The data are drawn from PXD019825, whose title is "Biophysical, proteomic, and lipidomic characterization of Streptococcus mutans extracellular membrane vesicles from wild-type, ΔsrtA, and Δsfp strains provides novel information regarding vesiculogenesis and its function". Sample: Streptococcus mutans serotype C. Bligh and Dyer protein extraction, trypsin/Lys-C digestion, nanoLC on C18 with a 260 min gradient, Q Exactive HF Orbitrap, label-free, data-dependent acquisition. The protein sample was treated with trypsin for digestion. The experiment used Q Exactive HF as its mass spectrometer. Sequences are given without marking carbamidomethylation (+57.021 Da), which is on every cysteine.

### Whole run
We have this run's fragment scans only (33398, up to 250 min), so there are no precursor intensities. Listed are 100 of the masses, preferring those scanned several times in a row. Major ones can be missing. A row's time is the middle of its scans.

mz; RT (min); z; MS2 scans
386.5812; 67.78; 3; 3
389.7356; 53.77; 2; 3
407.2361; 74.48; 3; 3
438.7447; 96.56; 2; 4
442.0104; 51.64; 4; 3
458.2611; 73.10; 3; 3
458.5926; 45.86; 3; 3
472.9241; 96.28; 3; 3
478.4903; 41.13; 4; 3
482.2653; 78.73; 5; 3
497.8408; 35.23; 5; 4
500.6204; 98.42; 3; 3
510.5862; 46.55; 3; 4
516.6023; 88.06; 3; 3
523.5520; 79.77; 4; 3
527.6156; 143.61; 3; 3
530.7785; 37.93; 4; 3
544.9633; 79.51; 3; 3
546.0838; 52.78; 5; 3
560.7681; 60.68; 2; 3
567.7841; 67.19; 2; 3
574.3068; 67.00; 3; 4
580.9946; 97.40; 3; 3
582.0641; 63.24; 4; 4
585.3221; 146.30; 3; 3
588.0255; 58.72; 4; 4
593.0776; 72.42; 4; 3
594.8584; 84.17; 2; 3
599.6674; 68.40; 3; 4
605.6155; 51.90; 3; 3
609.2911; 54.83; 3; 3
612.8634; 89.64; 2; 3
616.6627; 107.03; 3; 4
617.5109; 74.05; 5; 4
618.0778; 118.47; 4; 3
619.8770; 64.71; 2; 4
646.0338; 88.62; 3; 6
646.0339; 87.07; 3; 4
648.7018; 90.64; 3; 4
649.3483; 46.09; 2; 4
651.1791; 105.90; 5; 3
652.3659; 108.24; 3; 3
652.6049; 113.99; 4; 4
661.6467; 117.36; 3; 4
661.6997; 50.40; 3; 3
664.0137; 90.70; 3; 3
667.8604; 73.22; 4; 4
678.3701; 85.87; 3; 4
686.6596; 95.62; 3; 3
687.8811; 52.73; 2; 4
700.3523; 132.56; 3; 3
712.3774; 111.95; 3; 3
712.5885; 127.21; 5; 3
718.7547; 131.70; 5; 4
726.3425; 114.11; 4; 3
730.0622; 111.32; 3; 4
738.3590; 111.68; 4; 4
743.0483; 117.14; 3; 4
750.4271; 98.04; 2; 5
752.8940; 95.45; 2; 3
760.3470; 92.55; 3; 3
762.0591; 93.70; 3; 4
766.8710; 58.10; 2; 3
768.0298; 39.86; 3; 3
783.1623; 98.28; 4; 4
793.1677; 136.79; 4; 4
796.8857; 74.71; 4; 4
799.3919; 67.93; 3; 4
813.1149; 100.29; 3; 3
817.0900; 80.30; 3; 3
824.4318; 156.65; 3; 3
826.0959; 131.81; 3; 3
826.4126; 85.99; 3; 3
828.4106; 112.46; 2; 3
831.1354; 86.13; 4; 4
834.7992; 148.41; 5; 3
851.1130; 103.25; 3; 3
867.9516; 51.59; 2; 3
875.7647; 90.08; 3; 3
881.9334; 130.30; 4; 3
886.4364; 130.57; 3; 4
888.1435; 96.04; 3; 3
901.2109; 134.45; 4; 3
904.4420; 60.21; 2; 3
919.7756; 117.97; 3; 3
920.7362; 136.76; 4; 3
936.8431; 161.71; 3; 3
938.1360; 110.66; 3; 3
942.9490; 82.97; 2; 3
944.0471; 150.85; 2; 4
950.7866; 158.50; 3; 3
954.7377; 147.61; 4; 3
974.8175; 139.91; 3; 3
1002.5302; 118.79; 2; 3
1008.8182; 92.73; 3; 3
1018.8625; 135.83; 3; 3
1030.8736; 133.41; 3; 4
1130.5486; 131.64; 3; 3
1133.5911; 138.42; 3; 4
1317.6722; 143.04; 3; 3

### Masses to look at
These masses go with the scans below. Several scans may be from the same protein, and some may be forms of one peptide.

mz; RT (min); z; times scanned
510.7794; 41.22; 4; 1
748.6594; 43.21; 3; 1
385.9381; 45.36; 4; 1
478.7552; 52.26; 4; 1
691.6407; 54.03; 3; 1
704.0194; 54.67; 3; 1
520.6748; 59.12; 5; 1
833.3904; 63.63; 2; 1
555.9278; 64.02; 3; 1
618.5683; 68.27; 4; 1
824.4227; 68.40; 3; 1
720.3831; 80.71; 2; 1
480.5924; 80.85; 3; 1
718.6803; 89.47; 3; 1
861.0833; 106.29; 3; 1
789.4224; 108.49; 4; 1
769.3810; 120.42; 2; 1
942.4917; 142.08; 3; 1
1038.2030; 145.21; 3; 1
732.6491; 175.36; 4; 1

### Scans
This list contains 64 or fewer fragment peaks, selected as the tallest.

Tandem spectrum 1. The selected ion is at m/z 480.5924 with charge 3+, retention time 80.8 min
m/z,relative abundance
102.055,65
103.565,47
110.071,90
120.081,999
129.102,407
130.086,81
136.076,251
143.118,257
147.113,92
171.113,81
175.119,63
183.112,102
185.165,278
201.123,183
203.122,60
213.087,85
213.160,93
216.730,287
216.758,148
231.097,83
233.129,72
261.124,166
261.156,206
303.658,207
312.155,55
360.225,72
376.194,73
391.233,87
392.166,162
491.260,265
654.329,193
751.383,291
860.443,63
Peptide call: IVVTEFPYMVNK
Probability: 0.99
What each peak is:
ion	m/z
imm F	120.081
y1-H2O	129.102
y6	751.383
a2	185.165
y4	491.260
imm Y	136.076
y2	261.156
y5	654.329
internal-VT	201.123
internal-PY	261.124
internal-PYM	392.166
internal-VT-H2O	183.112
b2	213.160
y1	147.113
internal-TE-H2O	213.087
internal-TE	231.097
y1-NH3	130.086
y6²⁺	376.194
y3	360.225
internal-PY-CO	233.129
imm E	102.055

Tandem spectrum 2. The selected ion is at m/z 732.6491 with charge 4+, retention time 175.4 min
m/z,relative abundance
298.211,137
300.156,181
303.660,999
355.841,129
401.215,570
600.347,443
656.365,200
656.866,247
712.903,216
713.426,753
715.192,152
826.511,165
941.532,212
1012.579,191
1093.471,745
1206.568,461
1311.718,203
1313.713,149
Peptide call: DKIQSEYNDLLALIADLADILAKPER
Probability: 0.90
What each peak is:
ion	m/z
y6	713.426
b9	1093.471
y3	401.215
b10	1206.568
y5	600.347
y12²⁺+i	656.866
y13²⁺	712.903
y8	941.532
y12	1311.718
y12²⁺	656.365
y9	1012.579
internal-IAD	300.156
y7	826.511
internal-LLA	298.211

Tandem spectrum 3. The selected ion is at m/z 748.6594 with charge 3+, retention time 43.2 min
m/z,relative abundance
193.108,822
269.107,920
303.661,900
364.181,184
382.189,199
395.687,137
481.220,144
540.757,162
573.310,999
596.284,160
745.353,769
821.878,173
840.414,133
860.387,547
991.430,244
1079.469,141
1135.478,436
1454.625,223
Peptide call: HMLVDGHGNFGSMDGDGAAAQR at M+1
Probability: 0.85
What each peak is:
ion	m/z
y6	573.310
b2	269.107
y8	745.353
y9	860.387
y12	1135.478
y10	991.430
b3	382.189
b3-H2O	364.181
b5	596.284
b9²⁺	481.220
b7²⁺	395.687

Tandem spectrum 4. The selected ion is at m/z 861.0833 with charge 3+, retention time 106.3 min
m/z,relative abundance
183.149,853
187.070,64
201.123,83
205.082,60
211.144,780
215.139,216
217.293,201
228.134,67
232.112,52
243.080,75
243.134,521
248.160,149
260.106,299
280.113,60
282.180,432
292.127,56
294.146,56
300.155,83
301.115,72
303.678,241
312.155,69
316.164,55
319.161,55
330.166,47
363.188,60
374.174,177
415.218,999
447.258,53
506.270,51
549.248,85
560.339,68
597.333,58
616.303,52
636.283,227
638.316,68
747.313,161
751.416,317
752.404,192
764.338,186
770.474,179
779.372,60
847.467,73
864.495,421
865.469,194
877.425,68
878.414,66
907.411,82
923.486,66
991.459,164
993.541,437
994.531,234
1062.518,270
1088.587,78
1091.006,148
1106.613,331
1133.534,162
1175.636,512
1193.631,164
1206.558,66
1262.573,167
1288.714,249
Peptide call: IEMLEYQIGEIEAANLQSGEDTK
Probability: 0.99
What each peak is:
ion	m/z
b2	243.134
y10	1062.518
y6	636.283
a2	215.139
y7	764.338
b3	374.174
y12	1262.573
y9	991.459
y11	1133.534
y7-NH3	747.313
y2	248.160
y5	549.248
internal-IGE	300.155
b7	907.411
y8	877.425
b10	1206.558
b6	779.372
y3	363.188
b5	616.303
Looks chimeric with: TLHTANLIEISIPIAD, charge 2, m/z 860.98; its peaks: y2 205.082, y4 415.218, b8 864.495, b9 993.541, b10 1106.613

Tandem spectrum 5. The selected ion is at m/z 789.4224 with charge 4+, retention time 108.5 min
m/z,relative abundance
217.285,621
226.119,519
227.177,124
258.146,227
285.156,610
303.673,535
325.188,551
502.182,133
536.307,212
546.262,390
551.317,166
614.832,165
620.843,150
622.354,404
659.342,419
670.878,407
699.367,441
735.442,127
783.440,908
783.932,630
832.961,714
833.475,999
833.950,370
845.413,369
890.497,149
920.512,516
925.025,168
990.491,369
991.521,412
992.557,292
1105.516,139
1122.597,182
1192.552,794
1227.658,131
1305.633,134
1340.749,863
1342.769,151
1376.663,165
Peptide call: IGNHGQVLAISHIPQVIAISDYQYFIEK at M+1
Probability: 0.90
What each peak is:
ion	m/z
b15²⁺	783.440
b13	1340.749
y9	1192.552
b16²⁺	832.961
b3	285.156
internal-PQV	325.188
internal-PQ	226.119
y5	699.367
b13²⁺	670.878
y7	990.491
y2-H2O	258.146
y4	536.307
b18²⁺	925.025
y11	1376.663
b9	890.497
y8	1105.516
y10	1305.633
b12	1227.658

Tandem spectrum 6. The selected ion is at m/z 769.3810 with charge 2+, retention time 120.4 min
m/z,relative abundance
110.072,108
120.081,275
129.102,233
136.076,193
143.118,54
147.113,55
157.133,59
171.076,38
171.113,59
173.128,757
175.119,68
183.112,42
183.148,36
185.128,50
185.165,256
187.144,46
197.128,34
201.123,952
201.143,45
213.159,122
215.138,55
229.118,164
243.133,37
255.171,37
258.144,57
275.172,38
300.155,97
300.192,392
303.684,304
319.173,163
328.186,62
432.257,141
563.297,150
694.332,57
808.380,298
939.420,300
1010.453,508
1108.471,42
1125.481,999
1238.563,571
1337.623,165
Peptide call: SIVIDAMNMMLGSR
Probability: 0.99
What each peak is:
ion	m/z
y10	1125.481
b2	201.123
a2	173.128
y11	1238.563
y9	1010.453
b3	300.192
y8	939.420
y7	808.380
internal-IV-CO	185.165
y12	1337.623
internal-ID	229.118
y3	319.173
y5	563.297
y4	432.257
internal-IV	213.159
internal-IDA	300.155
y1	175.119
internal-VID	328.186
internal-LG	171.113
internal-LGS	258.144
y6	694.332
internal-LG-CO	143.118
y10-NH3	1108.471
b2-H2O	183.112

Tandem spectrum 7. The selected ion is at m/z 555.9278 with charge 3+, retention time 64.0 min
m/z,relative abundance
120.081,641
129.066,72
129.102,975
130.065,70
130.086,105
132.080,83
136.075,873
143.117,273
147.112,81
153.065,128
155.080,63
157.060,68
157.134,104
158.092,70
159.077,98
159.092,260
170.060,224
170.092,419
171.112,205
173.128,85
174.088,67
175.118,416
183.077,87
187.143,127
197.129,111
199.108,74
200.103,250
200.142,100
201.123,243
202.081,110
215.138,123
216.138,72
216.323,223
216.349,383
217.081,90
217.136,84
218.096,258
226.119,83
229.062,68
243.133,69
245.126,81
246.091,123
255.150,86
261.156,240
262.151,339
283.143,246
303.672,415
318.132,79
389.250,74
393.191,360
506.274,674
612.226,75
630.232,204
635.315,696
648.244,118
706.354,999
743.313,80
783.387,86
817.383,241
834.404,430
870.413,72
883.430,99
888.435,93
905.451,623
Peptide call: NSETDTIAQAELMSR
Probability: 0.99
What each peak is:
ion	m/z
y6	706.354
y5	635.315
y4	506.274
y8	905.451
y7	834.404
y1	175.118
y3	393.191
y2	262.151
y7-NH3	817.383
b6-H2O	630.232
b6	648.244
b2	202.081
y2-NH3	245.126
b7-H2O	743.313
y1-NH3	158.092
a2	174.088

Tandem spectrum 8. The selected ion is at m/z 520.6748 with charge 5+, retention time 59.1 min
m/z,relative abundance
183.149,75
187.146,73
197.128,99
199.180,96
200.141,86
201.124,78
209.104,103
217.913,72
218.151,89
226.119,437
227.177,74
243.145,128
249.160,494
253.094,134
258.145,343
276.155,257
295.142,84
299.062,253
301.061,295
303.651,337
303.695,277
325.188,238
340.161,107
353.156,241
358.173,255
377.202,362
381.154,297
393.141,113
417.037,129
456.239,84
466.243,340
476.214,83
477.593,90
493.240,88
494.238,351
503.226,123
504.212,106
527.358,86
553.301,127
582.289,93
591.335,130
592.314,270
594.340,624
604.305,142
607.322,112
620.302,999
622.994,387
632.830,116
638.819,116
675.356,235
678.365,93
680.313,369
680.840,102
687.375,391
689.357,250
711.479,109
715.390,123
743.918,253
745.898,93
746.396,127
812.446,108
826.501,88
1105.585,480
Peptide call: KNDYVIGADHIADNRNVLTITEK
Probability: 0.99
What each peak is:
ion	m/z
b5	620.302
y10²⁺	594.340
b2-NH3	226.119
y12²⁺	687.375
y17³⁺	622.994
y3	377.202
y2-H2O	258.145
internal-GADH	381.154
y2	276.155
b3	358.173
y13²⁺	743.918
internal-DH	253.094
y5	591.335
b2	243.145
b4-H2O	503.226
internal-NDY	393.141
y14²⁺	812.446
b3-H2O	340.161
b4-NH3	504.212
y12-H2O²⁺	678.365

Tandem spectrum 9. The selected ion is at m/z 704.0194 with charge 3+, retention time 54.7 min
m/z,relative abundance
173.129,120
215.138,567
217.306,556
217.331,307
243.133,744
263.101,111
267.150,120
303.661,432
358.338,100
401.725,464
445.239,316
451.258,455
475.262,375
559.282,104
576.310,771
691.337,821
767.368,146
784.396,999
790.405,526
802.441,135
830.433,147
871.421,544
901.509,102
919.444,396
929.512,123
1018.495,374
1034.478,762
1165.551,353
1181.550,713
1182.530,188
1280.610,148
Peptide call: REDKTSIVFDEVDTGVSGR
Probability: 0.90
What each peak is:
ion	m/z
y7	691.337
y6	576.310
y10	1034.478
y11	1181.550
y8	790.405
y9	919.444
y5	475.262
y12	1280.610
b7	830.433
a7	802.441
b8	929.512
internal-FD	263.101
y6-NH3	559.282
a8	901.509

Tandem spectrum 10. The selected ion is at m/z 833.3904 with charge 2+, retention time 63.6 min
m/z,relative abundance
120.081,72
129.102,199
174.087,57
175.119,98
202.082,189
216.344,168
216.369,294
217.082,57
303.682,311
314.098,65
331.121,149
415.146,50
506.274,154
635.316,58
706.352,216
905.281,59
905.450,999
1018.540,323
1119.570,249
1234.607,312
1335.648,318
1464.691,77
Same neutral mass as scan 7, in a different charge state and at about the same time. The peaks in common include scan 7's b2, y1, y4, y5, y6 and y8.
Peptide call: NSETDTIAQAELMSR
Probability: 0.99
What each peak is:
ion	m/z
y8	905.450
y9	1018.540
y12	1335.648
y11	1234.607
y10	1119.570
y6	706.352
b2	202.082
y4	506.274
b3	331.121
y1	175.119
y13	1464.691
b3-NH3	314.098
y5	635.316
a2	174.087
internal-SE	217.082
b4-NH3	415.146

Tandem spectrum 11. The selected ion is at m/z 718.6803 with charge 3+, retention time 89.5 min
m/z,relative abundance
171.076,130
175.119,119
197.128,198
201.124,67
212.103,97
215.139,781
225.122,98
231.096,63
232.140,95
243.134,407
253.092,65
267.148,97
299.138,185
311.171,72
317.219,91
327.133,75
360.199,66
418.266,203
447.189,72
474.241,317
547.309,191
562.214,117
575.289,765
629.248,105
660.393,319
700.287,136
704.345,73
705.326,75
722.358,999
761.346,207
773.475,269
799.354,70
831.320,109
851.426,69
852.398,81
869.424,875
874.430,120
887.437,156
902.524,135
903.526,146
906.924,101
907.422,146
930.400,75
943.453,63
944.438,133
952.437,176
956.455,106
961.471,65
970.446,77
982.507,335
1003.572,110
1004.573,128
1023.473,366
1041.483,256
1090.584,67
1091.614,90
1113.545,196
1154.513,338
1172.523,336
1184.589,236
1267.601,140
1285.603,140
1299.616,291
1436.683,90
Peptide call: ELVSTSTHDAMLFFTNQGR
Probability: 0.99
What each peak is:
ion	m/z
y6	722.358
y7	869.424
a2	215.139
y5	575.289
b2	243.134
b10-H2O	1023.473
b11-H2O	1154.513
b11	1172.523
y8	982.507
y4	474.241
y11	1299.616
b10	1041.483
y10	1184.589
y9	1113.545
b9-H2O	952.437
y16²⁺+i	907.422
b12	1285.603
b12-H2O	1267.601
y1	175.119
y17²⁺	956.455
y16²⁺	906.924
b2-H2O	225.122
y2	232.140
y12	1436.683
y7-NH3	852.398
b9	970.446
y6-NH3	705.326
y6-H2O	704.345
y3	360.199
internal-HD	253.092

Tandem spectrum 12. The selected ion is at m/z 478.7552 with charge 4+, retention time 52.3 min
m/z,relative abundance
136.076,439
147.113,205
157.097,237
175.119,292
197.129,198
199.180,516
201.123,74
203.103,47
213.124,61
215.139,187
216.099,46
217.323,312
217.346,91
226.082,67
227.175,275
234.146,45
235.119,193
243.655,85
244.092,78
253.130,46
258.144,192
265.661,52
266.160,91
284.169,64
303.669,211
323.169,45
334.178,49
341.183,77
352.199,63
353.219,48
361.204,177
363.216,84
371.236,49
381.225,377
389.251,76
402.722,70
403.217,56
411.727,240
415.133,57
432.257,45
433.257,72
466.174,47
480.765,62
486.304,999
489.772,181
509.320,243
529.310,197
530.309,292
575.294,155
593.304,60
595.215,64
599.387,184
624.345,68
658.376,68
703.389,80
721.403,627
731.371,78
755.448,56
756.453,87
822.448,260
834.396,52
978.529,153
Peptide call: ILYGMNELGVTPDKPHK
Probability: 0.99
What each peak is:
ion	m/z
y6	721.403
a2	199.180
imm Y	136.076
y3	381.225
b2	227.175
y7	822.448
y4	509.320
y7²⁺	411.727
internal-GV	157.097
y5-H2O²⁺	303.669
y1	147.113
internal-PH	235.119
internal-GVT	258.144
y9²⁺	489.772
y6²⁺	361.204
internal-PDKPH	575.294
y9	978.529
y2-H2O	266.160
y3-H2O	363.216
y6-H2O	703.389
internal-NE	244.092
internal-PDK	341.183
internal-VT	201.123
y7-H2O²⁺	402.722
y5	624.345
internal-NE-H2O	226.082
y2	284.169
y6-H2O²⁺	352.199
y9-H2O²⁺	480.765
y7-NH3²⁺	403.217
internal-LYG	334.178
internal-YGMN	466.174
internal-NE-CO	216.099

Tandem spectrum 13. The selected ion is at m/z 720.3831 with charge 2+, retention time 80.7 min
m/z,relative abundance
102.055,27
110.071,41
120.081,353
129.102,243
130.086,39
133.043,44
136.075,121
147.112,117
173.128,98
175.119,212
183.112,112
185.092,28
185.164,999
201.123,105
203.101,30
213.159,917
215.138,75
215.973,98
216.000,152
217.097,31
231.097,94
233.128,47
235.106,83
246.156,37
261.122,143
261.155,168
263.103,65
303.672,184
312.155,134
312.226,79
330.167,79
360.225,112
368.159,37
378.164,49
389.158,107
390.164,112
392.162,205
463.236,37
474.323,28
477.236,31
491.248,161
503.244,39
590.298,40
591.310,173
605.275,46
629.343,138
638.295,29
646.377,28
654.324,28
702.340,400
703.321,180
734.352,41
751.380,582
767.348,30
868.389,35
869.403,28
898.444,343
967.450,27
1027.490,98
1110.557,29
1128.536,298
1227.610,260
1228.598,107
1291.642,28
Same neutral mass as scan 1, at another charge and at about the same time. Recurring here: scan 1's b2, y1, y2, y3, y5 and y6.
Peptide call: IVVTEFPYMVNK
Probability: 0.99
What each peak is:
ion	m/z
a2	185.164
b2	213.159
y6	751.380
imm F	120.081
y7	898.444
y9	1128.536
y10	1227.610
y1-H2O	129.102
internal-PYM	392.162
y2	261.155
internal-PY	261.122
internal-VTE-H2O	312.155
imm Y	136.075
y1	147.112
internal-VT-H2O	183.112
y3	360.225
internal-VT	201.123
y8	1027.490
internal-VT-CO	173.128
internal-TE	231.097
b3	312.226
internal-VTE	330.167
internal-TEF	378.164
internal-PY-CO	233.128
internal-PYMVN	605.275
y6-NH3	734.352
y1-NH3	130.086
internal-VTEF	477.236
internal-TE-CO	203.101
y5	654.324
imm E	102.055

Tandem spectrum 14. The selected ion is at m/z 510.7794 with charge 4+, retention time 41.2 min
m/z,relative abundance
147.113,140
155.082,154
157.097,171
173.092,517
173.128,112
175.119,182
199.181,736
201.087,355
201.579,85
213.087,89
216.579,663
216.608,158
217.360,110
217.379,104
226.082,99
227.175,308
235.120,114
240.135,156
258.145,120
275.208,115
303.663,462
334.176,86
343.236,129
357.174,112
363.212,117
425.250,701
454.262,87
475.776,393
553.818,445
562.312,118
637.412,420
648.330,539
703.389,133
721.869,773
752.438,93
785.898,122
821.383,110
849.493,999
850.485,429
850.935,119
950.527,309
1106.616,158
Relative to scan 12, the neutral mass is about 128.10 Da heavier. The peaks in common include scan 12's b2 and y1. Shifted by that mass, divided by the ion's charge: that scan's y4 to 637.412 (y5 here), y5 to 752.438 (y6 here), y6 to 849.493 (y7 here), y6²⁺ to 425.250 (y7²⁺ here), y7²⁺ to 475.776 (y8²⁺ here).
Peptide call: ILYGMNELGVTPDKPHKK
Probability: 0.99
What each peak is:
ion	m/z
y7	849.493
a2	199.181
y7²⁺	425.250
y10²⁺	553.818
y5	637.412
y8²⁺	475.776
b2	227.175
internal-GV	157.097
y10	1106.616
internal-GVT-H2O	240.135
y1	147.113
internal-PDKPHK	703.389
internal-GVT	258.145
internal-KPH	363.212
y2	275.208
internal-PH	235.120
internal-NEL	357.174
b7	821.383
y6	752.438
internal-PD	213.087
internal-LYG	334.176

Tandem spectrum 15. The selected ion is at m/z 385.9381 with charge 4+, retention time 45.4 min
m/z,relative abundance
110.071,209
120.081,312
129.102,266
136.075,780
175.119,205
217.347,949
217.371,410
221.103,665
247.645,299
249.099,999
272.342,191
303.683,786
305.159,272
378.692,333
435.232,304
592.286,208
Peptide call: QHYQDLFDRYR
Probability: 0.99
What each peak is:
ion	m/z
b2-NH3	249.099
imm Y	136.075
y5²⁺	378.692
imm F	120.081
y6²⁺	435.232
y3²⁺	247.645
y4²⁺	305.159
imm H	110.071
y4-NH3	592.286
y1	175.119

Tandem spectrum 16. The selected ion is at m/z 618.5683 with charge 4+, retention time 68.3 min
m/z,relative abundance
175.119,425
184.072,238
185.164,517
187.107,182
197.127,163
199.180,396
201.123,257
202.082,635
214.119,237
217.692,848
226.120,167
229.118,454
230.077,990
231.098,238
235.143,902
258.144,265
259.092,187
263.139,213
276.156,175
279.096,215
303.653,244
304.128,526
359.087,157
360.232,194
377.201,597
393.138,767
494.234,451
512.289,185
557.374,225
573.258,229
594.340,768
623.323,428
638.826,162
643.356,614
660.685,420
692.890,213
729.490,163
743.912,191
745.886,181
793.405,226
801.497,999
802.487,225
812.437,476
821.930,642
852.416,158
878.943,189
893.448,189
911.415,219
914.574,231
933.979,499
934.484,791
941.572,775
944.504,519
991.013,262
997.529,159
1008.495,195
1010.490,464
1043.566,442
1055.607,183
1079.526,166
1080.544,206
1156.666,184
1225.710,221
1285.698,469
Compared with scan 8, the neutral mass is about 128.09 Da lighter. Shared peaks include that scan's y2, y3, y10²⁺, y13²⁺ and y14²⁺. Shifted by that mass: that scan's b3 to 230.077 (b2 here).
Peptide call: NDYVIGADHIADNRNVLTITEK
Probability: 0.90
What each peak is:
ion	m/z
b2	230.077
y17²⁺+i	934.484
y10²⁺	594.340
b3	393.138
a2	202.082
y3	377.201
y17²⁺	933.979
y14²⁺	812.437
y18³⁺	660.685
y2-H2O	258.144
y13²⁺	743.912
y9-H2O	1055.607
y2	276.156

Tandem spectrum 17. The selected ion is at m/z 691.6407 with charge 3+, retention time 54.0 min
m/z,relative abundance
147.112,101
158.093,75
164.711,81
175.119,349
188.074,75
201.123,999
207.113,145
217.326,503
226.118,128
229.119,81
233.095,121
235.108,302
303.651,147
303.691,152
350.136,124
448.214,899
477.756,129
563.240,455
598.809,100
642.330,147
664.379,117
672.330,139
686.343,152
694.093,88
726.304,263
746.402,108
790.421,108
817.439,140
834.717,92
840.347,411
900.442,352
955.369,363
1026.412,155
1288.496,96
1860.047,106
Peptide call: DINKNTVDFADNYDGSER
Probability: 0.99
What each peak is:
ion	m/z
a2	201.123
y4	448.214
y5	563.240
y7	840.347
y8	955.369
b8	900.442
y1	175.119
y6	726.304
y9	1026.412
b6	686.343
y11	1288.496
b2	229.119
y1-NH3	158.093

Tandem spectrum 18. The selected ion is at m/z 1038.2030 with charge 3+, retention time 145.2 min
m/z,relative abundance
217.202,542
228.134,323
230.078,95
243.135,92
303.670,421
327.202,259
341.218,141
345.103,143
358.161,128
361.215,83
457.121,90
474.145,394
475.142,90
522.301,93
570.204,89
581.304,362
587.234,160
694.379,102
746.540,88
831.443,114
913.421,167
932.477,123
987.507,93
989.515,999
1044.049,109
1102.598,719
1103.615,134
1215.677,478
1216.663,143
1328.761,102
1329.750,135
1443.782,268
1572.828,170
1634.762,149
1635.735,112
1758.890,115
Peptide call: DNDELINVLLTN(+0.98)GQEDIIIGTHLGYSVR
Probability: 0.45
Could also be: DNDELINVLLTNGQEDIIIGTHLGYSVR at M+1 (0.40); DNDELINVLLTNGQ(+0.98)EDIIIGTHLGYSVR (0.15)
What each peak is, taking the likeliest candidate:
ion	m/z
y9	989.515
y10	1102.598
y11	1215.677
b4	474.145
y5	581.304
internal-IN	228.134
y13	1443.782
internal-INV	327.202
y14	1572.828
b8	913.421
b5	587.234
b3	345.103
internal-LIN	341.218
internal-DEL	358.161
y8	932.477
y7	831.443
y19²⁺	1044.049
y6	694.379
y12	1328.761
b2	230.078
y18²⁺	987.507
internal-EL	243.135
b4-NH3	457.121
b5-NH3	570.204
y3	361.215

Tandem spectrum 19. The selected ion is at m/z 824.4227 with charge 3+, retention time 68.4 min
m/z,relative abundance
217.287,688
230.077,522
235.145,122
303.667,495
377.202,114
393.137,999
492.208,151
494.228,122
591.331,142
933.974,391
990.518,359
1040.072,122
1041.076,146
The same neutral mass as scan 16, at another charge and at about the same time. Recurring here: scan 16's b2, b3, y3 and y17²⁺.
Peptide call: NDYVIGADHIADNRNVLTITEK
Probability: 0.90
What each peak is:
ion	m/z
b3	393.137
b2	230.077
y17²⁺	933.974
y18²⁺	990.518
b4	492.208
y5	591.331
y19²⁺	1040.072
y3	377.202

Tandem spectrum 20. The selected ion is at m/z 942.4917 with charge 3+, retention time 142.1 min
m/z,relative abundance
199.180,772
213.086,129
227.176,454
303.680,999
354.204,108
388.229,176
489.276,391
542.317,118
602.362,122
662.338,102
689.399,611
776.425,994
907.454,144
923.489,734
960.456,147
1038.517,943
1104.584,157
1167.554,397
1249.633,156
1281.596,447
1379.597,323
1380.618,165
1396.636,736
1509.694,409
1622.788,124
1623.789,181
Peptide call: LIVDTLTNAYVLLDNEDFSSLTNVR
Probability: 0.99
What each peak is:
ion	m/z
y7	776.425
y9	1038.517
a2	199.180
y12	1396.636
y8	923.489
y6	689.399
b2	227.176
y11	1281.596
y13	1509.694
y10	1167.554
y4	489.276
y12-NH3	1379.597
y14+i	1623.789
y3	388.229
b10	1104.584
y14	1622.788
y5	602.362
b5	542.317

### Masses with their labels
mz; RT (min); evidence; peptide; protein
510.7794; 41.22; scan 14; ILYGMNELGVTPDKPHKK; gyrA
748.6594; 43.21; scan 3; HMLVDGHGNFGSMDGDGAAAQR at M+1; gyrA
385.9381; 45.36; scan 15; QHYQDLFDRYR; recN
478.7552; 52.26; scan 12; ILYGMNELGVTPDKPHK; gyrA
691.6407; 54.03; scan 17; DINKNTVDFADNYDGSER; gyrA
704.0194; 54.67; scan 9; REDKTSIVFDEVDTGVSGR; recN
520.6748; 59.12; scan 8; KNDYVIGADHIADNRNVLTITEK; gyrA
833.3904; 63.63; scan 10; NSETDTIAQAELMSR; gyrA
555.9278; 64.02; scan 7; NSETDTIAQAELMSR; gyrA
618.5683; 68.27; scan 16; NDYVIGADHIADNRNVLTITEK; gyrA
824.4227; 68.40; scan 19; NDYVIGADHIADNRNVLTITEK; gyrA
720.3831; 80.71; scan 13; IVVTEFPYMVNK; gyrA
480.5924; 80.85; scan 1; IVVTEFPYMVNK; gyrA
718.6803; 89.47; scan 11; ELVSTSTHDAMLFFTNQGR; gyrA
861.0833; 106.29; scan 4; IEMLEYQIGEIEAANLQSGEDTK; recN
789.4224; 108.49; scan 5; IGNHGQVLAISHIPQVIAISDYQYFIEK at M+1; recN
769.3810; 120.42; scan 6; SIVIDAMNMMLGSR; recN
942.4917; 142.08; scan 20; LIVDTLTNAYVLLDNEDFSSLTNVR; a variant or close relative of recN
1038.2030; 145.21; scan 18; DNDELINVLLTN(+0.98)GQEDIIIGTHLGYSVR (modification uncertain); gyrA
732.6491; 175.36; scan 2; DKIQSEYNDLLALIADLADILAKPER; gyrA

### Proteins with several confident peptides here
- Scans 1, 2, 3, 7, 8, 10, 11, 12, 13, 14, 16, 17, 18 and 19: 11 peptides of DNA gyrase subunit A (gyrA, A0A0D6A8N1). These scans cover residues 51-68, 103-124, 140-157, 261-272, 401-415, 440-465, 549-567, 648-675 and 698-720 of its 825 residues.
- Scans 4, 5, 6, 9, 15 and 20: 6 peptides of DNA repair protein RecN (recN, A0AAX1K0N0) or of its close relatives.